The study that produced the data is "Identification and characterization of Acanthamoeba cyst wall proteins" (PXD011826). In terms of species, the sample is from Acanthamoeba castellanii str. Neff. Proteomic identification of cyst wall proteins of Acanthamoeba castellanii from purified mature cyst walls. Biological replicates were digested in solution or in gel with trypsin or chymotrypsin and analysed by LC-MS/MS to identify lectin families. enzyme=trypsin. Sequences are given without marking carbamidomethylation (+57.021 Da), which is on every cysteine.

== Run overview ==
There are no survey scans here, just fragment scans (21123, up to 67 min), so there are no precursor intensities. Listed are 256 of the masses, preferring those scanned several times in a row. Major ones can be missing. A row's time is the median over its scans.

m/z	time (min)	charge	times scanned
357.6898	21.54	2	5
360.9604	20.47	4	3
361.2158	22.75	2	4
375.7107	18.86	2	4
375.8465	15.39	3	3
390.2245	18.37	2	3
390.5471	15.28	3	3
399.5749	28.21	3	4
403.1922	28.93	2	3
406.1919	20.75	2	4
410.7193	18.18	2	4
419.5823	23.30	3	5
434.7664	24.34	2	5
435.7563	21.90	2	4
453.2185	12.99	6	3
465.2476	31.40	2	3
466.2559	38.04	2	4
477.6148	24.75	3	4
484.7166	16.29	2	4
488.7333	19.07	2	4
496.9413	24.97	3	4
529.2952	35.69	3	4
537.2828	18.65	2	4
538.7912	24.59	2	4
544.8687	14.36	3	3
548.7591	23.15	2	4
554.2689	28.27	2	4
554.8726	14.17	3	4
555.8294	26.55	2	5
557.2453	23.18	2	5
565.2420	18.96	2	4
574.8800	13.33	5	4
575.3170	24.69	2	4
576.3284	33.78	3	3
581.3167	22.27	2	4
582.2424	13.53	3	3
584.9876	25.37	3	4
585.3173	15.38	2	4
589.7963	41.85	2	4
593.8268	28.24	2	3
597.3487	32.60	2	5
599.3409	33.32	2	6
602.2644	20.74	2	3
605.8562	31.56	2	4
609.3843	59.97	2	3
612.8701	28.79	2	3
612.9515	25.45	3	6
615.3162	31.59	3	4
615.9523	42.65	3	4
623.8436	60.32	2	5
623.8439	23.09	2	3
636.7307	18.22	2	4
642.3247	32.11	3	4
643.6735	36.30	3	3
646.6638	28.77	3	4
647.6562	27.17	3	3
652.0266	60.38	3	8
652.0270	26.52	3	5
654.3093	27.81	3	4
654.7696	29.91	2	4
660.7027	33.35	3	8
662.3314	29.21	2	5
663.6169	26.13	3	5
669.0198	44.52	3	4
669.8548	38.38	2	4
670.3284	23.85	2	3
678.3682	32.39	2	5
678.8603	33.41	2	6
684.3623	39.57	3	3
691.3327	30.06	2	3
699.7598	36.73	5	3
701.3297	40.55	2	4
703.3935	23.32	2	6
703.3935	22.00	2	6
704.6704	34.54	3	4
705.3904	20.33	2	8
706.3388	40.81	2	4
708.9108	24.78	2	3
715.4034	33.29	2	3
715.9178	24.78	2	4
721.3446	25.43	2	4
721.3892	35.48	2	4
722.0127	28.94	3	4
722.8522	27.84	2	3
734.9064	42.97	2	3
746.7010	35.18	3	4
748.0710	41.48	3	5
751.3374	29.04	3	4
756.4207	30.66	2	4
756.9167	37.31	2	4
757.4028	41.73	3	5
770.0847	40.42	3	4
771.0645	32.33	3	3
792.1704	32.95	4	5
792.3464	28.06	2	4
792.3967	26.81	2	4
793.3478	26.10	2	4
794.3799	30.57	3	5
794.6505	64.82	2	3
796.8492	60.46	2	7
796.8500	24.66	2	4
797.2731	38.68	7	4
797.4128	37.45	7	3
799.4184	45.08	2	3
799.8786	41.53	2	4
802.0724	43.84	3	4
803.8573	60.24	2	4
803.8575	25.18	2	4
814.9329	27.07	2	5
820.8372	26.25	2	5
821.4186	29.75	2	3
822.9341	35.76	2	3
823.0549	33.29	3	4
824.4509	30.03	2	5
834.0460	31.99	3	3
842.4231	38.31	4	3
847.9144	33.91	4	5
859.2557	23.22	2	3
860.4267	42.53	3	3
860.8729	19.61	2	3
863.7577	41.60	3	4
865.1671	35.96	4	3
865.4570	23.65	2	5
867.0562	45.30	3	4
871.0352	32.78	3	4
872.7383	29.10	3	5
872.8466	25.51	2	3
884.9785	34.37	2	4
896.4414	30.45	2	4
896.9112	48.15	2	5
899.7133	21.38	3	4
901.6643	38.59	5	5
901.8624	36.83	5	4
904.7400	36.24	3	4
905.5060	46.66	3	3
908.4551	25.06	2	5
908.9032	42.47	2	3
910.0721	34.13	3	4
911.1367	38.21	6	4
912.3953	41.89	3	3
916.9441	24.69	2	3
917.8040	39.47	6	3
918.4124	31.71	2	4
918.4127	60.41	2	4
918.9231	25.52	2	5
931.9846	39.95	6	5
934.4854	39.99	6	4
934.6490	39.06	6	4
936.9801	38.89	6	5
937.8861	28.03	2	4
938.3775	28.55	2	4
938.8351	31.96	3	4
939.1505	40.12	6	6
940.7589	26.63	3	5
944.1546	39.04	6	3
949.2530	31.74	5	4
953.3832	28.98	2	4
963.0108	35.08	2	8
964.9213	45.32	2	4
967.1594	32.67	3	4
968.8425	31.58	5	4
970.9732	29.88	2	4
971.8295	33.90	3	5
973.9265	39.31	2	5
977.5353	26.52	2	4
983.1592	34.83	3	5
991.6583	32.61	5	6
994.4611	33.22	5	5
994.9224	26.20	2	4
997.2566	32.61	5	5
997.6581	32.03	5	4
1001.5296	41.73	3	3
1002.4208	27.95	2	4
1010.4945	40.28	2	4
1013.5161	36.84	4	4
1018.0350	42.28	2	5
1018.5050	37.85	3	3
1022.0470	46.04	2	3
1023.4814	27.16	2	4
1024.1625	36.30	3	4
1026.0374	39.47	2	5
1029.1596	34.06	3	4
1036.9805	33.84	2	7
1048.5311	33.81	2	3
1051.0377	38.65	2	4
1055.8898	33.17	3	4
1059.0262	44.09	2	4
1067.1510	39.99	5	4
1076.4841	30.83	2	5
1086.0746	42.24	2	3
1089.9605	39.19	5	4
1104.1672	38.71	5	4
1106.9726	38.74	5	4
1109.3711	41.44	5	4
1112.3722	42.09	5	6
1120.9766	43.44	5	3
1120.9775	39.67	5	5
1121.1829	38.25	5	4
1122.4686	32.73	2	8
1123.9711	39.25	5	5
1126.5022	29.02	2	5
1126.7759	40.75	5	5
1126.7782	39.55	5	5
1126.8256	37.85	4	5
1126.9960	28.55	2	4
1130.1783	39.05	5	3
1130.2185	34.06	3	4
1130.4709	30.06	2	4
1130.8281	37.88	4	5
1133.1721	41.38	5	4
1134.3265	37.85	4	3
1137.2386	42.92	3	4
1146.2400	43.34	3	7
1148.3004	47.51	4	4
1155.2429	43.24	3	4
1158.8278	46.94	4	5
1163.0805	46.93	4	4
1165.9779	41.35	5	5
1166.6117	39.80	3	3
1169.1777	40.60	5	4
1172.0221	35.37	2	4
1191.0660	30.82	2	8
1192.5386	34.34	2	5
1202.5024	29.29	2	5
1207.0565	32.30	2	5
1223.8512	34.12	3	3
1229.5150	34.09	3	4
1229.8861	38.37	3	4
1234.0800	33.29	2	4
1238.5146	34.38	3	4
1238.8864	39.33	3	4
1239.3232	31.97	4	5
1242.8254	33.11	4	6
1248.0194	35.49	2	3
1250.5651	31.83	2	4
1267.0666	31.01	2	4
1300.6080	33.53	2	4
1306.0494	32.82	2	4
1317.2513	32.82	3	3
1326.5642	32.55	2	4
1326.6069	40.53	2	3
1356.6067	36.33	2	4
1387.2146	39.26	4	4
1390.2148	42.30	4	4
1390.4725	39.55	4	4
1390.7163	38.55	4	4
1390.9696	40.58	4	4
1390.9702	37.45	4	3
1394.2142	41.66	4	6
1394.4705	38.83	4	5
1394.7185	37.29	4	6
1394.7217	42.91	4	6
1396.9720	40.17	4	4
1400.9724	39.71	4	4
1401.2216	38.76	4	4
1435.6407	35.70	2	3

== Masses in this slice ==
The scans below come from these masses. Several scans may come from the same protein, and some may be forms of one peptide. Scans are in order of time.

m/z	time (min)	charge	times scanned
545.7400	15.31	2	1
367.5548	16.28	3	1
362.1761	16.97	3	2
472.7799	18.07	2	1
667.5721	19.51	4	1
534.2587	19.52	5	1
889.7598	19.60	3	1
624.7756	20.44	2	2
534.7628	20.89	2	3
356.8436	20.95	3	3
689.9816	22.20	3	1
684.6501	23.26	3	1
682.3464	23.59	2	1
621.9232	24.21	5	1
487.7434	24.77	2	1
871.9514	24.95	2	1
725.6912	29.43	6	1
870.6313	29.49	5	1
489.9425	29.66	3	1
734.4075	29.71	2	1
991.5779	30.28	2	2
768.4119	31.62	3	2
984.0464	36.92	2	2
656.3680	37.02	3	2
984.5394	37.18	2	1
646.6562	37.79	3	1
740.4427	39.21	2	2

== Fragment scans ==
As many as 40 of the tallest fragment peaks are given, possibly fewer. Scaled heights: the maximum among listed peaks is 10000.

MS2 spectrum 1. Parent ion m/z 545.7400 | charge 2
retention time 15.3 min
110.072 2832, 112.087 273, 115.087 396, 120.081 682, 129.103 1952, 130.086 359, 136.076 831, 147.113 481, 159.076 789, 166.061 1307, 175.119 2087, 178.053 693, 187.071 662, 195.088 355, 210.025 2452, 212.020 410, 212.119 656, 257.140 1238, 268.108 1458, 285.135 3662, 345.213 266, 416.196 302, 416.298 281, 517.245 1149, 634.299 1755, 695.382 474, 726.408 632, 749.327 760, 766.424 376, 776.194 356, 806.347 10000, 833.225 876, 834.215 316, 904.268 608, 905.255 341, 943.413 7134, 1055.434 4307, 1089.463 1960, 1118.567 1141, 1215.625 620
Peak annotations: y1+ +R (175.119), y5+ (634.299), y6+ +D (749.327), y7+ +G (806.347), y8+ +H (943.413), b2+ +FH (285.135), a2+ (257.140), int(HG) (195.088), imm(H) (110.072), imm(R-NH3) (112.087), imm(F) (120.081)
Proposed sequence: FHGDNMVDR, 99%
From: Elongation factor 1alpha, somatic form, putative (ACA1_138040, L8GZK1)

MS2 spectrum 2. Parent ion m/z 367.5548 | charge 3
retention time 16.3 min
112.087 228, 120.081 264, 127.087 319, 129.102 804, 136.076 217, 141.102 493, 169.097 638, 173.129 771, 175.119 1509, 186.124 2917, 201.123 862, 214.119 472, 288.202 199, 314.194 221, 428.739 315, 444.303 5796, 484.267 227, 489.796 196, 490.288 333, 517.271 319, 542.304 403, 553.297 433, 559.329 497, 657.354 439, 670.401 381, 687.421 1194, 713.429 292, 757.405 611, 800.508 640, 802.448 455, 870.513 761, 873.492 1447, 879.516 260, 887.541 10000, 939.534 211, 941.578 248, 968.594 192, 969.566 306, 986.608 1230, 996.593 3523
Peak annotations: y1+ +R (175.119), y3+ +IR (444.303), y4+ +D (559.329), y5+ +K (687.421), y6+ +I (800.508), y7+ +S (887.541), y8+ +V (986.608), b2+ +NV (214.119), b6+ (657.354), y2-NH3+ (314.194), y4-NH3+ (542.304), y5-NH3+ (670.401), y7-NH3+ (870.513), y8-H2O+ (968.594), a2+ (186.124), int(SI-CO) (173.129), int(SI) (201.123), imm(R-NH3) (112.087)
Proposed sequence: NVSIKDIRR, 99%
From: Elongation factor 1alpha, somatic form, putative (ACA1_138040, L8GZK1)

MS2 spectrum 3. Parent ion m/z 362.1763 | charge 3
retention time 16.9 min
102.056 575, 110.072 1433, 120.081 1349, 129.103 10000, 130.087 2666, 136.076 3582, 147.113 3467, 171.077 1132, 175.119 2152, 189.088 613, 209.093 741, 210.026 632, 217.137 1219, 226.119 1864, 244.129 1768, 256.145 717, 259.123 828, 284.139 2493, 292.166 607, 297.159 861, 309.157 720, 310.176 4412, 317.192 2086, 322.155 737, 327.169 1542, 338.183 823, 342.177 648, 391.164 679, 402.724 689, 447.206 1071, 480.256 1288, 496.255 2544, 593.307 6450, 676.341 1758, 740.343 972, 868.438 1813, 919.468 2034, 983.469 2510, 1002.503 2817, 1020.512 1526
Peak annotations: y1+ +K (147.113), y2+ +Y (310.176), y3+ +W (496.255), y4+ +P (593.307), y4++ (297.159), y5+ +M[Oxidation] (740.343), y6+ +K (868.438), y7+ +D (983.469), y1-H2O+ (129.103), y1-NH3+ (130.087), y2-H2O+ (292.166), y5-CH4SO+ (676.341), y7-CH4SO+ (919.468), b3-H2O+ (327.169), a2+ (189.088), int(DK) (244.129), int(PW-CO) (256.145), int(PW) (284.139), int(DKM[Oxidation]) (391.164), int(PWY) (447.206), imm(Y) (136.076)
Proposed sequence: TDKM[Oxidation]PWYK, 99%
From: Elongation factor 1alpha, somatic form, putative (ACA1_138040, L8GZK1)

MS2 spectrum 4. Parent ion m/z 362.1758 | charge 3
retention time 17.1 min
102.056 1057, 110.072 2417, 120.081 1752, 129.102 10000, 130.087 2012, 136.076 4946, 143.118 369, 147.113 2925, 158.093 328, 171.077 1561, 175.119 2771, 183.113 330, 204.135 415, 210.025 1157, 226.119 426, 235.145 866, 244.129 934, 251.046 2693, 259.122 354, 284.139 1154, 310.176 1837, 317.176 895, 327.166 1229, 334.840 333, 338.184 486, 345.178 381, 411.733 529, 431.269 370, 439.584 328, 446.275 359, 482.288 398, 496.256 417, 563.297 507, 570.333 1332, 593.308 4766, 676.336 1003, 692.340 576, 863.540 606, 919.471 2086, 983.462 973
Same precursor as scan 3 and at about the same time. The peaks in common include that scan's y1+, y2+, y3+, y4+ and y7+.
Peak annotations: y1+ +K (147.113), y2+ +Y (310.176), y3+ +W (496.256), y4+ +P (593.308), y7+ +DKM[Oxidation] (983.462), b3+ +TDK (345.178), y1-H2O+ (129.102), y1-NH3+ (130.087), y7-CH4SO+ (919.471), b3-H2O+ (327.166), imm(Y) (136.076)
Proposed sequence: TDKM[Oxidation]PWYK, 99%
From: Elongation factor 1alpha, somatic form, putative (ACA1_138040, L8GZK1)

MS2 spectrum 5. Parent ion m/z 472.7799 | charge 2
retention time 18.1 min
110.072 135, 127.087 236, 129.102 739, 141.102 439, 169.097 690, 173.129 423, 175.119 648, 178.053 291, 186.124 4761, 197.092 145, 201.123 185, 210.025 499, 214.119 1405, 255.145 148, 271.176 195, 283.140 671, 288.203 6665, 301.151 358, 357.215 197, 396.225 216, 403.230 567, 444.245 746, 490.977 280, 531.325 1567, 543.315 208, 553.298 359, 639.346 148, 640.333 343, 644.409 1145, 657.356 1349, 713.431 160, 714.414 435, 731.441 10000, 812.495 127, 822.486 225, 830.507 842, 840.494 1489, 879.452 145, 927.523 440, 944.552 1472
Compared with scan 2, this peptide measures about 156.10 Da lighter. Shared peaks include scan 2's b2+, b6+ and y1+. Shifted by that mass: that scan's y3+ to 288.203 (y2+ here), y4+ to 403.230 (y3+ here), y5+ to 531.325 (y4+ here), y6+ to 644.409 (y5+ here), y7+ to 731.441 (y6+ here).
Peak annotations: y1+ +R (175.119), y2+ +I (288.203), y3+ +D (403.230), y4+ +K (531.325), y5+ +I (644.409), y6+ +S (731.441), y7+ +V (830.507), b2+ +NV (214.119), b3+ +S (301.151), b6+ +IKD (657.356), y2-NH3+ (271.176), y6-H2O+ (713.431), y6-NH3+ (714.414), y6-H2O++ (357.215), y7-H2O+ (812.495), b2-NH3+ (197.092), b3-H2O+ (283.140), b4-H2O+ (396.225), b6-H2O+ (639.346), b6-NH3+ (640.333), a2+ (186.124), precursor+ (944.552), int(SI-CO) (173.129), int(SI) (201.123), int(SIKD) (444.245)
Proposed sequence: NVSIKDIR, 99%
From: Elongation factor 1alpha, somatic form, putative (ACA1_138040, L8GZK1)

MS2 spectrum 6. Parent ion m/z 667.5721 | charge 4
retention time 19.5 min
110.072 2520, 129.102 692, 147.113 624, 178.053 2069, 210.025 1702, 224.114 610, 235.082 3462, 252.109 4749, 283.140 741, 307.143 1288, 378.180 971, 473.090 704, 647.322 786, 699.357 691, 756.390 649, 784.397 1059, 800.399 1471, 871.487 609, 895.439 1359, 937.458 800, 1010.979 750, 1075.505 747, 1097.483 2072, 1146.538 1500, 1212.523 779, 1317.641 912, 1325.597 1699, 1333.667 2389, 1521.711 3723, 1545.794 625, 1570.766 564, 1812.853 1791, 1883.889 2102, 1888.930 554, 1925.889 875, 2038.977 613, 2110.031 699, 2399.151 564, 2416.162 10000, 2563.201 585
Peak annotations: y1+ +K (147.113), y2+ +C (307.143), y3+ +A (378.180), y6+ +AHI (699.357), y7+ +T (800.399), y8+ +H (937.458), y9+ +C (1097.483), y10+ +D (1212.523), y11+ +L (1325.597), y13+ +PV (1521.711), y16+ +GYA (1812.853), y17+ +A (1883.889), y18++ +H (1010.979), y22+ (2416.162), b2+ +NH (252.109), b6+ (647.322), b7+ +H (784.397), b10+ +AGY (1075.505), b11+ +A (1146.538), b15+ (1570.766), y1-H2O+ (129.102), y22-NH3+ (2399.151), b2-NH3+ (235.082), a2+ (224.114), a7+ (756.390), int(PGQ) (283.140), imm(H) (110.072)
Proposed sequence: NHPGQIHAGYAPVLDCHTAHIACK, 98%
From: Elongation factor 1alpha, somatic form, putative (ACA1_138040, L8GZK1)

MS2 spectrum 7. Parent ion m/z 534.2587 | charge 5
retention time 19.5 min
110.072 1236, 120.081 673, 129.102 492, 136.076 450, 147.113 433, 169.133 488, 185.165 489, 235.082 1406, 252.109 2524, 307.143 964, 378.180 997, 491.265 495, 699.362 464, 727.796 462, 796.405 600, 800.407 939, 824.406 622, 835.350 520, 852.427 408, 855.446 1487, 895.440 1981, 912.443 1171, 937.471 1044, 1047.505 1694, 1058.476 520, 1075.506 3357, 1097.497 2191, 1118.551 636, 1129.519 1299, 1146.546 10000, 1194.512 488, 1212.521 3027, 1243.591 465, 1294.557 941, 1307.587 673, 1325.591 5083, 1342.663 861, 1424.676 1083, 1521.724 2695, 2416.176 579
The same neutral mass as scan 6, at another charge and at about the same time. Recurring here: scan 6's y3+, y6+, y7+, y8+, y9+, y10+, y13+ and y22+.
Peak annotations: y1+ +K (147.113), y2+ +C (307.143), y3+ +A (378.180), y4+ +I (491.265), y6+ +AH (699.362), y7+ +T (800.407), y8+ +H (937.471), y9+ +C (1097.497), y10+ +D (1212.521), y12+ +VL (1424.676), y13+ +P (1521.724), y22+ (2416.176), b2+ +NH (252.109), b9+ (912.443), b10+ +Y (1075.506), b11+ +A (1146.546), b12+ +P (1243.591), b13+ +V (1342.663), y1-H2O+ (129.102), y10-H2O+ (1194.512), y11-H2O+ (1307.587), b2-NH3+ (235.082), b10-NH3+ (1058.476), b11-NH3+ (1129.519), a10+ (1047.505), a11+ (1118.551), imm(H) (110.072), imm(Y) (136.076)
Proposed sequence: NHPGQIHAGYAPVLDCHTAHIACK, 99%
From: Elongation factor 1alpha, somatic form, putative (ACA1_138040, L8GZK1)

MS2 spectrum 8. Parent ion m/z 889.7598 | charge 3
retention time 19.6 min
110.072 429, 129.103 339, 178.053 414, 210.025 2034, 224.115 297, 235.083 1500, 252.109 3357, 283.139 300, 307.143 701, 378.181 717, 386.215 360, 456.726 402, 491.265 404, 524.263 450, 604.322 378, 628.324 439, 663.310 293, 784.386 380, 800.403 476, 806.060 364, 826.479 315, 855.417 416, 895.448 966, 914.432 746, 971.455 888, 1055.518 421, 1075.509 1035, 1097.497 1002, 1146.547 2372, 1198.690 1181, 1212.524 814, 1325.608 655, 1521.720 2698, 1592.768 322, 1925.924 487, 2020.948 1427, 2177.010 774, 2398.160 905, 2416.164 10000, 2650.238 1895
The same neutral mass as scan 7, at another charge and at about the same time. The peaks in common include that scan's y2+, y3+, y4+, y7+, y9+, y10+, y13+ and y22+.
Peak annotations: y2+ +CK (307.143), y3+ +A (378.181), y4+ +I (491.265), y5+ +H (628.324), y7+ +TA (800.403), y9+ +CH (1097.497), y10+ +D (1212.524), y11+ +L (1325.608), y11++ (663.310), y13+ +PV (1521.720), y14+ +A (1592.768), y18+ (2020.948), y22+ (2416.164), y22+++ (806.060), b2+ +NH (252.109), b7+ (784.386), b8+ +A (855.417), b9++ +G (456.726), b10+ +Y (1075.509), b11+ +A (1146.547), b20+ (2177.010), y1-H2O+ (129.103), y22-H2O+ (2398.160), b2-NH3+ (235.083), a2+ (224.115), int(PGQ) (283.139), int(PGQIHA) (604.322), imm(H) (110.072)
Proposed sequence: NHPGQIHAGYAPVLDCHTAHIACK, 99%
From: Elongation factor 1alpha, somatic form, putative (ACA1_138040, L8GZK1)

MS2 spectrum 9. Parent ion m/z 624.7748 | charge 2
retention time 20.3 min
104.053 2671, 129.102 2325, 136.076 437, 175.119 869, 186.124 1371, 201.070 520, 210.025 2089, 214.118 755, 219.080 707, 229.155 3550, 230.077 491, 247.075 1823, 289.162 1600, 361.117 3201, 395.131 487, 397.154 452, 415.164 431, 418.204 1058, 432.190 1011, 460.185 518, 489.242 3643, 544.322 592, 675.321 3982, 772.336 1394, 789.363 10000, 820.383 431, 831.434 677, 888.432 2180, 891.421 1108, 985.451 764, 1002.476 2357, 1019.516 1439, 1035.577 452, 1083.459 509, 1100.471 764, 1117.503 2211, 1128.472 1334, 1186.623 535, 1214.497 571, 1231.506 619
Peak annotations: y1+ +R (175.119), y2+ +N (289.162), y3+ +E (418.204), y4+ +A (489.242), y5+ +W (675.321), y6+ +N (789.363), y7+ +V (888.432), y8+ +N (1002.476), y9+ +D (1117.503), b2+ +MD (247.075), b3+ +N (361.117), b4+ +V (460.185), y6-NH3+ (772.336), y8-NH3+ (985.451), y9-NH3+ (1100.471), a2+ (219.080), a4+ (432.190), int(NV-CO) (186.124), int(NV) (214.118), int(DN) (230.077), imm(M) (104.053)
Proposed sequence: MDNVNWAENR, 99%
From: Elongation factor 1alpha, somatic form, putative (ACA1_138040, L8GZK1)

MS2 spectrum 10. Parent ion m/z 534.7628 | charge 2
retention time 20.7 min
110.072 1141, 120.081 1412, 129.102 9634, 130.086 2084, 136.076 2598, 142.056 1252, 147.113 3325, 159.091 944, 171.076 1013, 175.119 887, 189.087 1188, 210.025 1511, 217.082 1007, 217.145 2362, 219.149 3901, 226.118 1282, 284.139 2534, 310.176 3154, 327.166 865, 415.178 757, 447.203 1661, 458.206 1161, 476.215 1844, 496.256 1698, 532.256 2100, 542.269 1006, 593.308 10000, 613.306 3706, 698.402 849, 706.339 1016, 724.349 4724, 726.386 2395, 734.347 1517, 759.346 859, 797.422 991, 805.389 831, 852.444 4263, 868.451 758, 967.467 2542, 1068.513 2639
Compared with scan 4, this peptide measures about 15.99 Da lighter. Recurring here: that scan's y1+, y2+, y3+ and y4+. Shifted by that mass: that scan's y7+ to 967.467.
Peak annotations: y1+ +K (147.113), y2+ +Y (310.176), y3+ +W (496.256), y4+ +P (593.308), y5+ +M (724.349), y6+ +K (852.444), y7+ +D (967.467), b2+ +TD (217.082), b4+ +KM (476.215), b6+ +PW (759.346), y1-H2O+ (129.102), y1-NH3+ (130.086), b3-H2O+ (327.166), b4-H2O+ (458.206), a2+ (189.087), precursor+ (1068.513), int(PW) (284.139), int(MPW) (415.178), int(PWY) (447.203), imm(Y) (136.076), imm(W) (159.091)
Proposed sequence: TDKMPWYK, 99%
From: Elongation factor 1alpha, somatic form, putative (ACA1_138040, L8GZK1)
Likely also present: RNEAAALAATTPMER, 3+, precursor 534.61. Ions: y1+ (175.119), y4+ (532.256), b5+ (542.269), b6+ (613.306), b7+ (726.386), y6+ (734.347), b8+ (797.422), y7+ (805.389)

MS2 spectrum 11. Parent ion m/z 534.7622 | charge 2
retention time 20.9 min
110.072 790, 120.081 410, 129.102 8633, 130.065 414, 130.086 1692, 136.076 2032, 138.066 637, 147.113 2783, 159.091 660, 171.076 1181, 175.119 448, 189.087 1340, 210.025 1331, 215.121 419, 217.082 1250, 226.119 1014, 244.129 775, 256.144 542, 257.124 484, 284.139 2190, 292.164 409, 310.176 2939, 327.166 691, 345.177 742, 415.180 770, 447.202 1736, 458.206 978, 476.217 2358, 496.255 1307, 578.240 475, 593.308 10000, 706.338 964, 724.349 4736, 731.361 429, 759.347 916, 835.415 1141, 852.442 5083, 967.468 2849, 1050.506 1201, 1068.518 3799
The same precursor as scan 10 and at about the same time. The peaks in common include scan 10's b6+, y1+, y2+, y3+, y4+, y5+, y6+ and y7+.
Peak annotations: y1+ +K (147.113), y2+ +Y (310.176), y3+ +W (496.255), y4+ +P (593.308), y5+ +M (724.349), y6+ +K (852.442), y7+ +D (967.468), b2+ +TD (217.082), b3+ +K (345.177), b4+ +M (476.217), b6+ +PW (759.347), y1-H2O+ (129.102), y1-NH3+ (130.086), y2-H2O+ (292.164), y6-NH3+ (835.415), b3-H2O+ (327.166), b4-H2O+ (458.206), a2+ (189.087), precursor+ (1068.518), int(DK) (244.129), int(PW-CO) (256.144), int(PW) (284.139), int(MPW) (415.180), int(PWY) (447.202), int(MPWY) (578.240), imm(Y) (136.076), imm(W) (159.091)
Proposed sequence: TDKMPWYK, 99%
From: Elongation factor 1alpha, somatic form, putative (ACA1_138040, L8GZK1)

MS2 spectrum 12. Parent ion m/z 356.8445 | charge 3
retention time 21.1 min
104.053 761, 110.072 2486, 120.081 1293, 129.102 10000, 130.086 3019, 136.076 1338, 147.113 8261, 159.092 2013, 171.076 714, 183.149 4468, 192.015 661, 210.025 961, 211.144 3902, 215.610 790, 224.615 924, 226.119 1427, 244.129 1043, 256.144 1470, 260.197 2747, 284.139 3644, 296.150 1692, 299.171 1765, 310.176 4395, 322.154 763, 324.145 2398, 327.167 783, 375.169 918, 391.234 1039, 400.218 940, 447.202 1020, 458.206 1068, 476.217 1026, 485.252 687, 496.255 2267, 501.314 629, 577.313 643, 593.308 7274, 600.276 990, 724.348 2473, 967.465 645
Same neutral mass as scan 10, at another charge and at about the same time. Recurring here: scan 10's b4+, y1+, y2+, y3+, y4+, y5+ and y7+.
Peak annotations: y1+ +K (147.113), y2+ +Y (310.176), y3+ +W (496.255), y4+ +P (593.308), y5+ +M (724.348), y7+ +DK (967.465), b4+ (476.217), y1-H2O+ (129.102), y1-NH3+ (130.086), b3-H2O+ (327.167), b4-H2O+ (458.206), int(DK) (244.129), int(PW-CO) (256.144), int(PW) (284.139), int(DKM) (375.169), int(PWY) (447.202), imm(M) (104.053), imm(Y) (136.076), imm(W) (159.092)
Proposed sequence: TDKMPWYK, 99%
From: Elongation factor 1alpha, somatic form, putative (ACA1_138040, L8GZK1)

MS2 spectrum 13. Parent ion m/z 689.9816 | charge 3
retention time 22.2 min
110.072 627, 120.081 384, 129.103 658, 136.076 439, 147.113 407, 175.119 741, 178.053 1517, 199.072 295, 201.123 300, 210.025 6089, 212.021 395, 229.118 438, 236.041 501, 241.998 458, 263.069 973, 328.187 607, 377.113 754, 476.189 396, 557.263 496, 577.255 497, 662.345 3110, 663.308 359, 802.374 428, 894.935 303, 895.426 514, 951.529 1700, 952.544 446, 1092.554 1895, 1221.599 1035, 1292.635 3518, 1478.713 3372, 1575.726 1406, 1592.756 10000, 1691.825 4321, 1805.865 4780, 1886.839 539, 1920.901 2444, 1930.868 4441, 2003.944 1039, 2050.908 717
Peak annotations: y1+ +R (175.119), y8+ (1092.554), y9+ +E (1221.599), y10+ +A (1292.635), y11+ +W (1478.713), y12+ +N (1592.756), y13+ +V (1691.825), y14+ +N (1805.865), y15+ +D (1920.901), b2+ +M[Oxidation]D (263.069), b3+ +N (377.113), y12-NH3+ (1575.726), b2-CH4SO+ (199.072), imm(Y) (136.076)
Proposed sequence: M[Oxidation]DNVNWAENRYNEIQR, 99%
From: Elongation factor 1alpha, somatic form, putative (ACA1_138040, L8GZK1)

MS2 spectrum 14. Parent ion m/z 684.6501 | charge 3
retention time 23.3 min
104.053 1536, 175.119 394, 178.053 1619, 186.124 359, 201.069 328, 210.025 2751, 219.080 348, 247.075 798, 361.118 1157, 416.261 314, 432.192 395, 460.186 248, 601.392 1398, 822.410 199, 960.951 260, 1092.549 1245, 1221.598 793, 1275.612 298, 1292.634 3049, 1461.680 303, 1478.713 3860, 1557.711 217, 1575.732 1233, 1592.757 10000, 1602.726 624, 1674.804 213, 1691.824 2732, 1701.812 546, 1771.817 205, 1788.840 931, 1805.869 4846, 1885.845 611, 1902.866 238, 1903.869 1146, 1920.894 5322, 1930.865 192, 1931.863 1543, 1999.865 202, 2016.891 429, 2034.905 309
Compared with scan 13, the neutral mass is about 15.99 Da lighter. The peaks in common include that scan's y8+, y9+, y10+, y11+, y12+, y13+, y14+ and y15+. Shifted by that mass: scan 13's b2+ to 247.075, b3+ to 361.118.
Peak annotations: y1+ +R (175.119), y3+ +IQ (416.261), y6+ +YNE (822.410), y8+ +NR (1092.549), y9+ +E (1221.598), y10+ +A (1292.634), y11+ +W (1478.713), y12+ +N (1592.757), y13+ +V (1691.824), y14+ +N (1805.869), y15+ +D (1920.894), y15++ (960.951), b2+ +MD (247.075), b3+ +N (361.118), b4+ +V (460.186), y10-NH3+ (1275.612), y11-NH3+ (1461.680), y12-NH3+ (1575.732), y13-NH3+ (1674.804), y14-NH3+ (1788.840), y15-NH3+ (1903.869), a2+ (219.080), a4+ (432.192), imm(M) (104.053)
Proposed sequence: MDNVNWAENRYNEIQR, 99%
From: Elongation factor 1alpha, somatic form, putative (ACA1_138040, L8GZK1)

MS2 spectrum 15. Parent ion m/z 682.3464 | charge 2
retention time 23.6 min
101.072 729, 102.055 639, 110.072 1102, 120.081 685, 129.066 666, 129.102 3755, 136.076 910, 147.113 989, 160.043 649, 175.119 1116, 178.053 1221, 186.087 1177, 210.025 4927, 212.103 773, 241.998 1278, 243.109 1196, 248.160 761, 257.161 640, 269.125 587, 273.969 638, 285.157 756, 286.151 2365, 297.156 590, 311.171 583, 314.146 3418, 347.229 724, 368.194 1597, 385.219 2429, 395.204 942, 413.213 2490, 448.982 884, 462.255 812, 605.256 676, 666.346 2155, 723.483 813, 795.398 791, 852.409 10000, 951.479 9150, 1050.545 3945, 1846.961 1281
Peak annotations: y1+ +K (147.113), y2+ +T (248.160), y3+ +V (347.229), y4+ +D (462.255), y6+ +GF (666.346), y8+ +GE (852.409), y9+ +V (951.479), y10+ +V (1050.545), b2+ +GA (129.066), b3+ +G (186.087), b4+ +G (243.109), b5+ +A (314.146), b6+ +V (413.213), y1-H2O+ (129.102), b6-H2O+ (395.204), a2+ (101.072), a5+ (286.151), a6+ (385.219), int(GGAV) (285.157), imm(E) (102.055), imm(F) (120.081)
Proposed sequence: GAGGAVVGEGFDVTK, 99%
From: Small GTPbinding protein (ACA1_061080, L8GWJ2)

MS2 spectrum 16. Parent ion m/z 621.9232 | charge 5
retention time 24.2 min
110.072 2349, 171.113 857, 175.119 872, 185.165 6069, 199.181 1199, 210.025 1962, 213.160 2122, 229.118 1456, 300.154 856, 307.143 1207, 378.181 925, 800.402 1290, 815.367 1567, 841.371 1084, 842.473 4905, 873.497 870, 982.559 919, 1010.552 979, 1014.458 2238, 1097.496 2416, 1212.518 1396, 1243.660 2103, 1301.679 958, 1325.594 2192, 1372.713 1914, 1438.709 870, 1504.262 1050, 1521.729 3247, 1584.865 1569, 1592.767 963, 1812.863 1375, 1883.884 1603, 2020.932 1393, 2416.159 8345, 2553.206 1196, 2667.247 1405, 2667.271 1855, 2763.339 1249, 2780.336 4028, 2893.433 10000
Against scan 6, this peptide measures about 438.32 Da heavier. Shared peaks include that scan's y7+, y9+, y10+, y11+, y13+, y16+, y17+ and y22+. Shifted by that mass: scan 6's b11+ to 1584.865 (b15+ here).
Peak annotations: y2+ +CK (307.143), y3+ +A (378.181), y7+ (800.402), y9+ +CH (1097.496), y10+ +D (1212.518), y11+ +L (1325.594), y13+ +PV (1521.729), y14+ +A (1592.767), y16+ +GY (1812.863), y17+ +A (1883.884), y18+ +H (2020.932), y22+ (2416.159), y23+ +H (2553.206), y24+ +N (2667.271), y25+ +L (2780.336), y26+ +I (2893.433), b2+ +VI (213.160), b15+ (1584.865), y25-NH3+ (2763.339), y26-NH3++ (1438.709), a2+ (185.165), int(LD) (229.118), imm(H) (110.072)
Proposed sequence: VIILNHPGQIHAGYAPVLDCHTAHIACK, 99%
From: Elongation factor 1alpha, somatic form, putative (ACA1_138040, L8GZK1)

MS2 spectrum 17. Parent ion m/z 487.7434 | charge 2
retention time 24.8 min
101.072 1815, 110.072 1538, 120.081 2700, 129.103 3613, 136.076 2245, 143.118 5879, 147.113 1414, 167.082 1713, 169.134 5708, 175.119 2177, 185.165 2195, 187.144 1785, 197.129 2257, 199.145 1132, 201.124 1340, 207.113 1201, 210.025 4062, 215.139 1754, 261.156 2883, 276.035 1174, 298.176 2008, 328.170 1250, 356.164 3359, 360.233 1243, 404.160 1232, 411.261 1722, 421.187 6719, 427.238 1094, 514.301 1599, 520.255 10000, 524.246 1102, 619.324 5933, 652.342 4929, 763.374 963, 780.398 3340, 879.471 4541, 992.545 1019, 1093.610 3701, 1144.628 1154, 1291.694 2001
Peak annotations: y1+ +K (147.113), y2+ +N (261.156), y3+ +C (421.187), y4+ +V (520.255), y5+ +V (619.324), b3+ +[Gln->pyro-Glu]-QMI (356.164), y1-H2O+ (129.103), y3-NH3+ (404.160), a3+ (328.170), imm(Q) (101.072)
Proposed sequence: [Gln->pyro-Glu]-QMIVVCNK, 99%
From: Elongation factor 1alpha, somatic form, putative (ACA1_138040, L8GZK1)

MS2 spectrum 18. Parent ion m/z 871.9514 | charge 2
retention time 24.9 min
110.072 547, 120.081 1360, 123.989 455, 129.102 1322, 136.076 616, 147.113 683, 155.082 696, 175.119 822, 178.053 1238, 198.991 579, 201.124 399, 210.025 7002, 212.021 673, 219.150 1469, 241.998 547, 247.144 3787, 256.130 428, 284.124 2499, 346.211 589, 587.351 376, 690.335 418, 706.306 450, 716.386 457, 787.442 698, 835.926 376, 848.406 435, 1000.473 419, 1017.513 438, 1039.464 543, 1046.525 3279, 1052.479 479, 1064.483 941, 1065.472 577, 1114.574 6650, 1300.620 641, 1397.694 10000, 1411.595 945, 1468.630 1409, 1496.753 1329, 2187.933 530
Peak annotations: y1+ +K (147.113), y5+ (587.351), y6+ +E (716.386), y7+ +A (787.442), y9+ +TE (1017.513), y10+ +P (1114.574), y12+ +GE (1300.620), y14+ +VP (1496.753), b2+ +VF (247.144), b3+ +V (346.211), b13+ (1397.694), y1-H2O+ (129.102), y13-H2O++ (690.335), a2+ (219.150), int(PG) (155.082), int(PGE) (284.124), imm(F) (120.081)
Proposed sequence: VFVPGEPTEAELQAQK, 99%
From: Leucine Rich Repeatcontaining protein (ACA1_261460, L8GHR0)

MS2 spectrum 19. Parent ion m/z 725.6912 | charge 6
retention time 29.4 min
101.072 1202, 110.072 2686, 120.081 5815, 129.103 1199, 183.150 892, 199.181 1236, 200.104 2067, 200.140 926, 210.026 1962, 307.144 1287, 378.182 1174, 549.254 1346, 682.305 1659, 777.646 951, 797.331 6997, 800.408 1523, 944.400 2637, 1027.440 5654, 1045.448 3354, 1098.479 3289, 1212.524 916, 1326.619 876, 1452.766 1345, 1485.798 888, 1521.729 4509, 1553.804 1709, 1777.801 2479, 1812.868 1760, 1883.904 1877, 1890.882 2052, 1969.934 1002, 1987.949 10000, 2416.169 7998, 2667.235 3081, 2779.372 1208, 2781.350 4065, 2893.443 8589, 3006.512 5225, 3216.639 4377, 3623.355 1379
Relative to scan 16, the neutral mass is about 1243.52 Da heavier. Recurring here: scan 16's y3+, y7+, y10+, y13+, y16+, y17+, y22+ and y26+.
Peak annotations: y2+ +CK (307.144), y3+ +A (378.182), y7+ (800.408), y9++ +CH (549.254), y10+ +D (1212.524), y13+ +PVL (1521.729), y16+ +GYA (1812.868), y17+ +A (1883.904), y22+ (2416.169), y26+ (2893.443), y27+ +I (3006.512), b6+ (682.305), b7+ +D (797.331), b8+ +F (944.400), b9+ +T (1045.448), y1-H2O+ (129.103), y29-NH3+ (3216.639), b9-H2O+ (1027.440), b10-H2O+ (1098.479), int(AQ) (200.104), imm(Q) (101.072), imm(H) (110.072), imm(F) (120.081)
Proposed sequence: PPQETEDFTAQVIILNHPGQIHAGYAPVLDCHTAHIACK, 90%
From: Elongation factor 1alpha, somatic form, putative (ACA1_138040, L8GZK1)

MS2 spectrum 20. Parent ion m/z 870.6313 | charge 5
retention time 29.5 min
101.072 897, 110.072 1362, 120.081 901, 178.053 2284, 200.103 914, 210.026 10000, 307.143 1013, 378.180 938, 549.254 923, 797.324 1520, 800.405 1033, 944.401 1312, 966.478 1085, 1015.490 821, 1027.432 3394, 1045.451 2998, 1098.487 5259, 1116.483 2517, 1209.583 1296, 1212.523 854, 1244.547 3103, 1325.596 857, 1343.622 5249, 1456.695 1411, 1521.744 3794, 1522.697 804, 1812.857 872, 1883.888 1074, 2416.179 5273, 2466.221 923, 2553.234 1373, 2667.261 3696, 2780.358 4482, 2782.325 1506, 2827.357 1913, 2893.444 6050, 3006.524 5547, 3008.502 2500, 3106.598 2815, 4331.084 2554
Same neutral mass as scan 19, in a different charge state and at about the same time. The peaks in common include scan 19's y9++, y10+, y13+, y16+, y17+, y22+, y26+ and y27+.
Peak annotations: y2+ +CK (307.143), y3+ +A (378.180), y7+ (800.405), y9++ +CH (549.254), y10+ +D (1212.523), y11+ +L (1325.596), y13+ +PV (1521.744), y16+ +GYA (1812.857), y17+ +A (1883.888), y22+ (2416.179), y23+ +H (2553.234), y24+ +N (2667.261), y25+ +L (2780.358), y26+ +I (2893.444), y27+ +I (3006.524), b7+ (797.324), b8+ +F (944.401), b9+ +T (1045.451), b10+ +A (1116.483), b11+ +Q (1244.547), b12+ +V (1343.622), b13+ +I (1456.695), b22+ (2466.221), b9-H2O+ (1027.432), b10-H2O+ (1098.487), int(AQ) (200.103), imm(Q) (101.072), imm(H) (110.072), imm(F) (120.081)
Proposed sequence: PPQETEDFTAQVIILNHPGQIHAGYAPVLDCHTAHIACK, 99%
From: Elongation factor 1alpha, somatic form, putative (ACA1_138040, L8GZK1)

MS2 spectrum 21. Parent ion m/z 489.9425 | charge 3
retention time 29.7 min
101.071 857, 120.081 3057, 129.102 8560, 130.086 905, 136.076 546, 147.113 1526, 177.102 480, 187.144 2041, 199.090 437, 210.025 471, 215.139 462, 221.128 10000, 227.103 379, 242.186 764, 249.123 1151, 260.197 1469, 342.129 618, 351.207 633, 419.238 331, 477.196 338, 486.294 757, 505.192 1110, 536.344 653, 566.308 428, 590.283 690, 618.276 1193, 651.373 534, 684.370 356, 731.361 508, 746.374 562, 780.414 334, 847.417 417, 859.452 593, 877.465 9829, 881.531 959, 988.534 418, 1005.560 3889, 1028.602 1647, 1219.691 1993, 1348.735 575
Peak annotations: y1+ +K (147.113), y2+ +L (260.197), y3++ +I (187.144), y4+ +Y (536.344), y5+ +D (651.373), y6+ +E (780.414), y7+ +P (877.465), y8+ +K (1005.560), y10+ +TL (1219.691), b2+ +TF (249.123), y1-H2O+ (129.102), y1-NH3+ (130.086), y2-H2O+ (242.186), y7-H2O+ (859.452), y8-NH3+ (988.534), a2+ (221.128), int(TL) (215.139), int(PE) (227.103), int(PED) (342.129), int(PEDY) (505.192), int(PEDYI) (618.276), int(PEDYIL) (731.361), imm(F) (120.081), imm(Y) (136.076)
Proposed sequence: TFTLKPEDYILK, 99%
From: Aspartic proteinase (ACA1_173660, L8HJ51)

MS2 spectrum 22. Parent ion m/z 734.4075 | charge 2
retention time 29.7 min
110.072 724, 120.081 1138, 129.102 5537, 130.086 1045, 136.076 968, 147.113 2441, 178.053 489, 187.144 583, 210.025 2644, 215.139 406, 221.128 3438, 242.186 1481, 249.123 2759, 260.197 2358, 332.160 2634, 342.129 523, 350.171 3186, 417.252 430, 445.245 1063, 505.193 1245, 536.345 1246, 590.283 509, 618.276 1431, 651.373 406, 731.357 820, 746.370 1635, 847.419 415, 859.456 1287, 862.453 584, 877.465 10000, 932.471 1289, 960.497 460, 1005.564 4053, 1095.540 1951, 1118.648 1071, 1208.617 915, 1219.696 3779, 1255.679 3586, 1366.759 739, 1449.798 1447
Same neutral mass as scan 21, in a different charge state and at about the same time. The peaks in common include scan 21's b2+, y1+, y2+, y4+, y5+, y7+, y8+ and y10+.
Peak annotations: y1+ +K (147.113), y2+ +L (260.197), y4+ +YI (536.345), y5+ +D (651.373), y7+ +PE (877.465), y8+ +K (1005.564), y9+ +L (1118.648), y10+ +T (1219.696), y11+ +F (1366.759), b2+ +TF (249.123), b3+ +T (350.171), b8+ (932.471), b9+ +Y (1095.540), b10+ +I (1208.617), y1-H2O+ (129.102), y1-NH3+ (130.086), y2-H2O+ (242.186), y7-H2O+ (859.456), b3-H2O+ (332.160), b4-H2O+ (445.245), a2+ (221.128), int(TL-CO) (187.144), int(TL) (215.139), int(PED) (342.129), int(PEDY) (505.193), int(PEDYI) (618.276), int(PEDYIL) (731.357), imm(F) (120.081), imm(Y) (136.076)
Proposed sequence: TFTLKPEDYILK, 99%
From: Aspartic proteinase (ACA1_173660, L8HJ51)

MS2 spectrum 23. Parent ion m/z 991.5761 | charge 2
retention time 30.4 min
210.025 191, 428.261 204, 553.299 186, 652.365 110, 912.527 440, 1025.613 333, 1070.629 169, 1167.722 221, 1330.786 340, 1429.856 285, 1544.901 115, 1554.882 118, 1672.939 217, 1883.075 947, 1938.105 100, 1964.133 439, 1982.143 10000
Peak annotations: y4+ (428.261), y10+ (912.527), y11+ +I (1025.613), y12+ +K[Methyl] (1167.722), y13+ +Y (1330.786), y14+ +V (1429.856), y16+ +QD (1672.939), y18+ +PL (1883.075), b5+ (553.299), b6+ +V (652.365), b9+ +YK[Methyl]I (1070.629), b15+ (1554.882), precursor+ (1982.143)
Proposed sequence: VPLQDVYK[Methyl]IGGIGTVPVGR, 90%
From: Elongation factor 1alpha, somatic form, putative (ACA1_138040, L8GZK1)

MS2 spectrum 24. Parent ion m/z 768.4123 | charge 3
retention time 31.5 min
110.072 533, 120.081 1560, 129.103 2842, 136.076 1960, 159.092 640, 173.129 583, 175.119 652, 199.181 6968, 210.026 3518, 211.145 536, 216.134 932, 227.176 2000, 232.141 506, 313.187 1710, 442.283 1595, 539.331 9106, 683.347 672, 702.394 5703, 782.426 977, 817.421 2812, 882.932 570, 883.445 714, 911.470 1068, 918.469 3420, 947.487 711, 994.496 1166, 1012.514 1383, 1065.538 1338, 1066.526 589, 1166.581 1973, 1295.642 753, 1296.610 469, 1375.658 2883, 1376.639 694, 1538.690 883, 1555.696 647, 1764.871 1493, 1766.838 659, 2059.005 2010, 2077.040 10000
Peak annotations: y1+ +R (175.119), y2+ +G (232.141), y5+ +PPL (539.331), y6+ +Y (702.394), y7+ +D (817.421), y8+ +T (918.469), y9+ +F (1065.538), y10+ +T (1166.581), y18+ (2077.040), b2+ +LI (227.176), a2+ (199.181), int(IP) (211.145), int(SK) (216.134), int(PSK) (313.187), imm(F) (120.081), imm(Y) (136.076)
Proposed sequence: LIPSKPLCVETFTDYPPLGR, 99%
From: Elongation factor 1alpha, somatic form, putative (ACA1_138040, L8GZK1)

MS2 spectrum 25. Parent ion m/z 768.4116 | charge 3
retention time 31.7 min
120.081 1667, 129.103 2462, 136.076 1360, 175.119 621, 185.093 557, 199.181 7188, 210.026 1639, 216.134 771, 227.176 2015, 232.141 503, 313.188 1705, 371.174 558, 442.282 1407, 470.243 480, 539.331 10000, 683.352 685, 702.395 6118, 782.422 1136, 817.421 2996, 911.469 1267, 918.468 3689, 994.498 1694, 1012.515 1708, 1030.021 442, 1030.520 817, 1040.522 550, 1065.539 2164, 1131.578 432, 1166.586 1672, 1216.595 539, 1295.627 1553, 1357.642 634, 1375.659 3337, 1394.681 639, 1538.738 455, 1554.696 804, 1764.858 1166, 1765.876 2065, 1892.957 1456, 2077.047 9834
The same precursor as scan 24 and at about the same time. Recurring here: that scan's y2+, y5+, y6+, y7+, y8+, y9+, y10+ and y18+.
Peak annotations: y1+ +R (175.119), y2+ +G (232.141), y4+ +PL (442.282), y5+ +P (539.331), y6+ +Y (702.395), y7+ +D (817.421), y8+ +T (918.468), y9+ +F (1065.539), y10+ +T (1166.586), y11+ +E (1295.627), y16+ (1892.957), y18+ +PS (2077.047), b2+ +LI (227.176), y18-H2O++ (1030.021), y18-NH3++ (1030.520), a2+ (199.181), int(PS) (185.093), int(SK) (216.134), int(PSK) (313.188), int(PLC) (371.174), int(PLCV) (470.243), int(PSKPLC) (683.352), imm(F) (120.081), imm(Y) (136.076)
Proposed sequence: LIPSKPLCVETFTDYPPLGR, 99%
From: Elongation factor 1alpha, somatic form, putative (ACA1_138040, L8GZK1)

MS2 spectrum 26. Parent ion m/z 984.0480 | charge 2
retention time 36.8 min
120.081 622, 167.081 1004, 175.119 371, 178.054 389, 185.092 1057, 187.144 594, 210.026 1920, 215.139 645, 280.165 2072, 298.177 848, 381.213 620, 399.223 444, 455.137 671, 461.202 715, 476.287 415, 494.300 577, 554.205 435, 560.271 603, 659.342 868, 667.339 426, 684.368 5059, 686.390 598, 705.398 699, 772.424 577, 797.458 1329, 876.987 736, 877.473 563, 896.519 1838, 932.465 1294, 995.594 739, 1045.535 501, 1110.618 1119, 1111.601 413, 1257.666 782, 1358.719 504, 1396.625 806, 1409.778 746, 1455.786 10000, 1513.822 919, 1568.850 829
Peak annotations: y7+ (684.368), y8+ +I (797.458), y9+ +V (896.519), y10+ +V (995.594), y11+ +D (1110.618), y12+ +F (1257.666), y13+ +T (1358.719), y14+ +P (1455.786), y15+ +L (1568.850), y17++ +PS (876.987), b2+ +TL (215.139), b4+ +PS (399.223), y7-NH3+ (667.339), b4-H2O+ (381.213), b5-H2O+ (494.300), a2+ (187.144), int(PS-H2O) (167.081), int(PS) (185.092), int(LPS-H2O) (280.165), int(LPS) (298.177), int(PTFD) (461.202), int(PTFDV) (560.271), int(PTFDVV) (659.342), imm(F) (120.081)
Proposed sequence: TLPSLPTFDVVIPTANGPK, 99%
From: Aspartic proteinase (ACA1_173660, L8HJ51)

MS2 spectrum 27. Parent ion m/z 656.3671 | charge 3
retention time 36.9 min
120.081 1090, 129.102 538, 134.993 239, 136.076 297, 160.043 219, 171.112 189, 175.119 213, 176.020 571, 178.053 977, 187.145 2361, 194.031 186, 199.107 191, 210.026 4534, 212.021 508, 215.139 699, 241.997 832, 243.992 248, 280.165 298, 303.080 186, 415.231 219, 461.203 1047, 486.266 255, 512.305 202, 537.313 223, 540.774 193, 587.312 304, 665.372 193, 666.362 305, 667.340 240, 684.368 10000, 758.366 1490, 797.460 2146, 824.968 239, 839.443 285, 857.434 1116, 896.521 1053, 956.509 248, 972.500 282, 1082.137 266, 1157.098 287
The same neutral mass as scan 26, at another charge and at about the same time. Recurring here: that scan's b2+, y7+, y8+ and y9+.
Peak annotations: y4+ (415.231), y5+ +A (486.266), y6+ +T (587.312), y7+ +P (684.368), y8+ +I (797.460), y9+ +V (896.521), b2+ +TL (215.139), b5+ +PSL (512.305), b9+ (972.500), y1-H2O+ (129.102), y7-H2O+ (666.362), y7-NH3+ (667.340), a2+ (187.145), int(PT-CO) (171.112), int(PT) (199.107), int(PTFD) (461.203), imm(F) (120.081)
Proposed sequence: TLPSLPTFDVVIPTANGPK, 99%
From: Aspartic proteinase (ACA1_173660, L8HJ51)

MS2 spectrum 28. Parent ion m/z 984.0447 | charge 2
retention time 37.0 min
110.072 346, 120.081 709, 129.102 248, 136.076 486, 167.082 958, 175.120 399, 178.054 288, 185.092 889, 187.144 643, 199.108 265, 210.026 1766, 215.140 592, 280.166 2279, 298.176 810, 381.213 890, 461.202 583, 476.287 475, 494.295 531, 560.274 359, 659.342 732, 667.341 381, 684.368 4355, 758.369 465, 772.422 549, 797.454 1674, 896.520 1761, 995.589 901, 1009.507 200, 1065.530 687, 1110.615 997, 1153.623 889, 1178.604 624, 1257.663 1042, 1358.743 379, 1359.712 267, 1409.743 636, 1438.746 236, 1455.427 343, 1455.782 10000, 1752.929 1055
Same neutral mass as scan 27, in a different charge state and at about the same time. Recurring here: scan 27's b2+, y7+, y8+ and y9+.
Peak annotations: y7+ (684.368), y8+ +I (797.454), y9+ +V (896.520), y10+ +V (995.589), y11+ +D (1110.615), y13+ +TF (1358.743), y14+ +P (1455.782), y17+ +PSL (1752.929), b2+ +TL (215.140), y1-H2O+ (129.102), y7-NH3+ (667.341), y14-NH3+ (1438.746), b4-H2O+ (381.213), b5-H2O+ (494.295), a2+ (187.144), int(PS-H2O) (167.082), int(PS) (185.092), int(PT) (199.108), int(LPS-H2O) (280.166), int(LPS) (298.176), int(PTFD) (461.202), int(PTFDV) (560.274), int(PTFDVV) (659.342), imm(F) (120.081)
Proposed sequence: TLPSLPTFDVVIPTANGPK, 99%
From: Aspartic proteinase (ACA1_173660, L8HJ51)

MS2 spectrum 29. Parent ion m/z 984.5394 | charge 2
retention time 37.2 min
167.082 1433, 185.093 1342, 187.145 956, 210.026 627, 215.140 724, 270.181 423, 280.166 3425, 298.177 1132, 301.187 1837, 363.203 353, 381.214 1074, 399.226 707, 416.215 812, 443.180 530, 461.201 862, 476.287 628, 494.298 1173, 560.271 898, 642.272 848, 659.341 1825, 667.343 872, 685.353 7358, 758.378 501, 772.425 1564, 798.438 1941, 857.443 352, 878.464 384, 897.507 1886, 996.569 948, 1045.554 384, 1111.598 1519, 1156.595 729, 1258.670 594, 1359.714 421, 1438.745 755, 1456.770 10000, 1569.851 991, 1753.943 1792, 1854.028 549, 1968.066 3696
Relative to scan 26, the neutral mass is about 0.98 Da heavier. Shared peaks include scan 26's b2+ and b4+. Moved by the same mass: that scan's y7+ to 685.353, y8+ to 798.438, y9+ to 897.507, y10+ to 996.569, y11+ to 1111.598.
Peak annotations: y3+ +GPK (301.187), y4+ +N[Deamidated] (416.215), y7+ +PTA (685.353), y8+ +I (798.438), y9+ +V (897.507), y10+ +V (996.569), y11+ +D (1111.598), y12+ +F (1258.670), y13+ +T (1359.714), y14+ +P (1456.770), y15+ +L (1569.851), y17+ +PS (1753.943), b2+ +TL (215.140), b4+ +PS (399.226), y7-H2O+ (667.343), b4-H2O+ (381.214), b5-H2O+ (494.298), a2+ (187.145), precursor+ (1968.066), int(PS-H2O) (167.082), int(PS) (185.093), int(LPS-H2O) (280.166), int(LPS) (298.177), int(PTFD) (461.201), int(PTFDV) (560.271), int(PTFDVV) (659.341)
Proposed sequence: TLPSLPTFDVVIPTAN[Deamidated]GPK, 99%
From: Aspartic proteinase (ACA1_173660, L8HJ51)

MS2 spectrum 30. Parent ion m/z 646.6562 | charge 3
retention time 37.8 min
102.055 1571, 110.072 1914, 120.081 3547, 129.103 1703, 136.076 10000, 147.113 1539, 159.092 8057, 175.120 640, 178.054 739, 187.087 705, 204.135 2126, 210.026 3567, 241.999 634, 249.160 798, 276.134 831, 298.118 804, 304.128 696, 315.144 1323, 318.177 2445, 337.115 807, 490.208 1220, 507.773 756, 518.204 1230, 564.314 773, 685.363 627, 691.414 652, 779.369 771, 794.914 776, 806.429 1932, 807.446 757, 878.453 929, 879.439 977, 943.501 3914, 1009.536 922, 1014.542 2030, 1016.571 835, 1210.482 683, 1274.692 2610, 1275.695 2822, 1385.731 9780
Peak annotations: y1+ +K (147.113), y2+ +G (204.135), y3+ +N (318.177), y6+ +FLI (691.414), y8+ +HD (943.501), y9+ +A (1014.542), y9++ (507.773), y10++ +L (564.314), y11+ +F (1274.692), y13++ +WQ (794.914), y1-H2O+ (129.103), y12-NH3+ (1385.731), b4-H2O+ (518.204), a1+ (102.055), int(QF) (276.134), int(WQ) (315.144), imm(H) (110.072), imm(F) (120.081), imm(Y) (136.076), imm(W) (159.092), y11+ isotope (1275.695)
Proposed sequence: EGYWQFLAHDFLINGK, 99%
From: Aspartic proteinase (ACA1_173660, L8HJ51)

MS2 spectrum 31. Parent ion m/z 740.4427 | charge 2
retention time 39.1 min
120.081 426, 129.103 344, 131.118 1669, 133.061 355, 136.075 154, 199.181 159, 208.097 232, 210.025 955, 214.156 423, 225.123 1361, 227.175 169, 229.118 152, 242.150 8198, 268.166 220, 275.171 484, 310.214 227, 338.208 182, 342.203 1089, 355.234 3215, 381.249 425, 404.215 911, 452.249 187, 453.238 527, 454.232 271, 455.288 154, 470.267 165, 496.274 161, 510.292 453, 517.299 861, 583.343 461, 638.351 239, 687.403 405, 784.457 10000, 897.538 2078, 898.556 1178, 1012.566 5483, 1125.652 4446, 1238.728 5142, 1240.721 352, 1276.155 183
Peak annotations: y3+ +GAK (275.171), y4+ +E (404.215), y5+ +I (517.299), y7+ +GI (687.403), y8+ +P (784.457), y9+ +L (897.538), y10+ +D (1012.566), y11+ +L (1125.652), y12+ +L (1238.728), b2+ +LQ (242.150), b3+ +L (355.234), b5+ +LD (583.343), y1-H2O+ (129.103), b2-NH3+ (225.123), b3-NH3+ (338.208), a2+ (214.156), int(LL-CO) (199.181), int(LL) (227.175), int(LD) (229.118), int(LPG) (268.166), int(LLD) (342.203), int(LPGI) (381.249), int(LLDL) (455.288), int(PGIIE) (510.292)
Proposed sequence: LQLLDLPGIIEGAK, 99%
From: Small GTPbinding protein (ACA1_061080, L8GWJ2)

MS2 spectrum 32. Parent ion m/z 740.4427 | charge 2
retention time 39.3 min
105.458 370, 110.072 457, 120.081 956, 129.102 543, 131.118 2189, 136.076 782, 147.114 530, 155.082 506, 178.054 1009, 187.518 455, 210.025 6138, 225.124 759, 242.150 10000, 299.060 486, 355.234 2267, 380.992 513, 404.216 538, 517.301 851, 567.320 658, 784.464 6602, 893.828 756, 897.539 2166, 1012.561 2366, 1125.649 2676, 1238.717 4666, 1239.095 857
Same precursor as scan 31 and at about the same time. Recurring here: that scan's b3+, y4+, y5+, y8+, y9+, y10+, y11+ and y12+.
Peak annotations: y1+ +K (147.114), y4+ +EGA (404.216), y5+ +I (517.301), y8+ +PGI (784.464), y9+ +L (897.539), y10+ +D (1012.561), y11+ +L (1125.649), y12+ +L (1238.717), b2+ +LQ (242.150), b3+ +L (355.234), y1-H2O+ (129.102), b2-NH3+ (225.124), int(PG) (155.082)
Proposed sequence: LQLLDLPGIIEGAK, 99%
From: Small GTPbinding protein (ACA1_061080, L8GWJ2)

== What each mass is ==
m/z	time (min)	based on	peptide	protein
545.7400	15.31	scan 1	FHGDNMVDR	Elongation factor 1alpha, somatic form, putative (L8GZK1)
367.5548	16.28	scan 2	NVSIKDIRR	Elongation factor 1alpha, somatic form, putative (L8GZK1)
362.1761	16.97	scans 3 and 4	TDKM[Oxidation]PWYK	Elongation factor 1alpha, somatic form, putative (L8GZK1)
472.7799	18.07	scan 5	NVSIKDIR	Elongation factor 1alpha, somatic form, putative (L8GZK1)
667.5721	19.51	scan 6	NHPGQIHAGYAPVLDCHTAHIACK	Elongation factor 1alpha, somatic form, putative (L8GZK1)
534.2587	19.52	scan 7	NHPGQIHAGYAPVLDCHTAHIACK	Elongation factor 1alpha, somatic form, putative (L8GZK1)
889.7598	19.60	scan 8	NHPGQIHAGYAPVLDCHTAHIACK	Elongation factor 1alpha, somatic form, putative (L8GZK1)
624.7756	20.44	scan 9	MDNVNWAENR	Elongation factor 1alpha, somatic form, putative (L8GZK1)
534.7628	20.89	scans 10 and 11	TDKMPWYK	Elongation factor 1alpha, somatic form, putative (L8GZK1)
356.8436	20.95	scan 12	TDKMPWYK	Elongation factor 1alpha, somatic form, putative (L8GZK1)
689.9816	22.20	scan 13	M[Oxidation]DNVNWAENRYNEIQR	Elongation factor 1alpha, somatic form, putative (L8GZK1)
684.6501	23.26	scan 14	MDNVNWAENRYNEIQR	Elongation factor 1alpha, somatic form, putative (L8GZK1)
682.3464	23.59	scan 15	GAGGAVVGEGFDVTK	Small GTPbinding protein (L8GWJ2)
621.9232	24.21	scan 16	VIILNHPGQIHAGYAPVLDCHTAHIACK	Elongation factor 1alpha, somatic form, putative (L8GZK1)
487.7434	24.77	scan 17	[Gln->pyro-Glu]-QMIVVCNK	Elongation factor 1alpha, somatic form, putative (L8GZK1)
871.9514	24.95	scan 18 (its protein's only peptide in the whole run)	VFVPGEPTEAELQAQK	Leucine Rich Repeatcontaining protein (L8GHR0) (rests on one peptide)
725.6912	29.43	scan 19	PPQETEDFTAQVIILNHPGQIHAGYAPVLDCHTAHIACK	Elongation factor 1alpha, somatic form, putative (L8GZK1)
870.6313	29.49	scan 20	PPQETEDFTAQVIILNHPGQIHAGYAPVLDCHTAHIACK	Elongation factor 1alpha, somatic form, putative (L8GZK1)
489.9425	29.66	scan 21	TFTLKPEDYILK	Aspartic proteinase (L8HJ51)
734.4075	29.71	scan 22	TFTLKPEDYILK	Aspartic proteinase (L8HJ51)
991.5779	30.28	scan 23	VPLQDVYK[Methyl]IGGIGTVPVGR	Elongation factor 1alpha, somatic form, putative (L8GZK1)
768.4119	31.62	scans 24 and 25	LIPSKPLCVETFTDYPPLGR	Elongation factor 1alpha, somatic form, putative (L8GZK1)
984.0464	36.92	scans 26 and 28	TLPSLPTFDVVIPTANGPK	Aspartic proteinase (L8HJ51)
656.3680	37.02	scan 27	TLPSLPTFDVVIPTANGPK	Aspartic proteinase (L8HJ51)
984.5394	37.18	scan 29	TLPSLPTFDVVIPTAN[Deamidated]GPK	Aspartic proteinase (L8HJ51)
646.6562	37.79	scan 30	EGYWQFLAHDFLINGK	Aspartic proteinase (L8HJ51)
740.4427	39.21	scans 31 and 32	LQLLDLPGIIEGAK	Small GTPbinding protein (L8GWJ2)

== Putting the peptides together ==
- Scans 1, 2, 3, 4, 5, 6, 7, 8, 9, 10, 11, 12, 13, 14, 16, 17, 19, 20, 23, 24 and 25: 12 peptides of Elongation factor 1alpha, somatic form, putative (ACA1_138040, L8GZK1). These scans cover residues 27-50, 74-90, 114-132, 180-188, 199-237 and 270-289 of its 327 residues.
- Scans 15, 31 and 32: 2 peptides of Small GTPbinding protein (ACA1_061080, L8GWJ2). These scans cover residues 47-61 and 113-126 of its 368 residues.
- Scans 21, 22, 26, 27, 28, 29 and 30: 3 peptides of Aspartic proteinase (ACA1_173660, L8HJ51). These scans cover residues 269-284 and 406-436 of its 489 residues.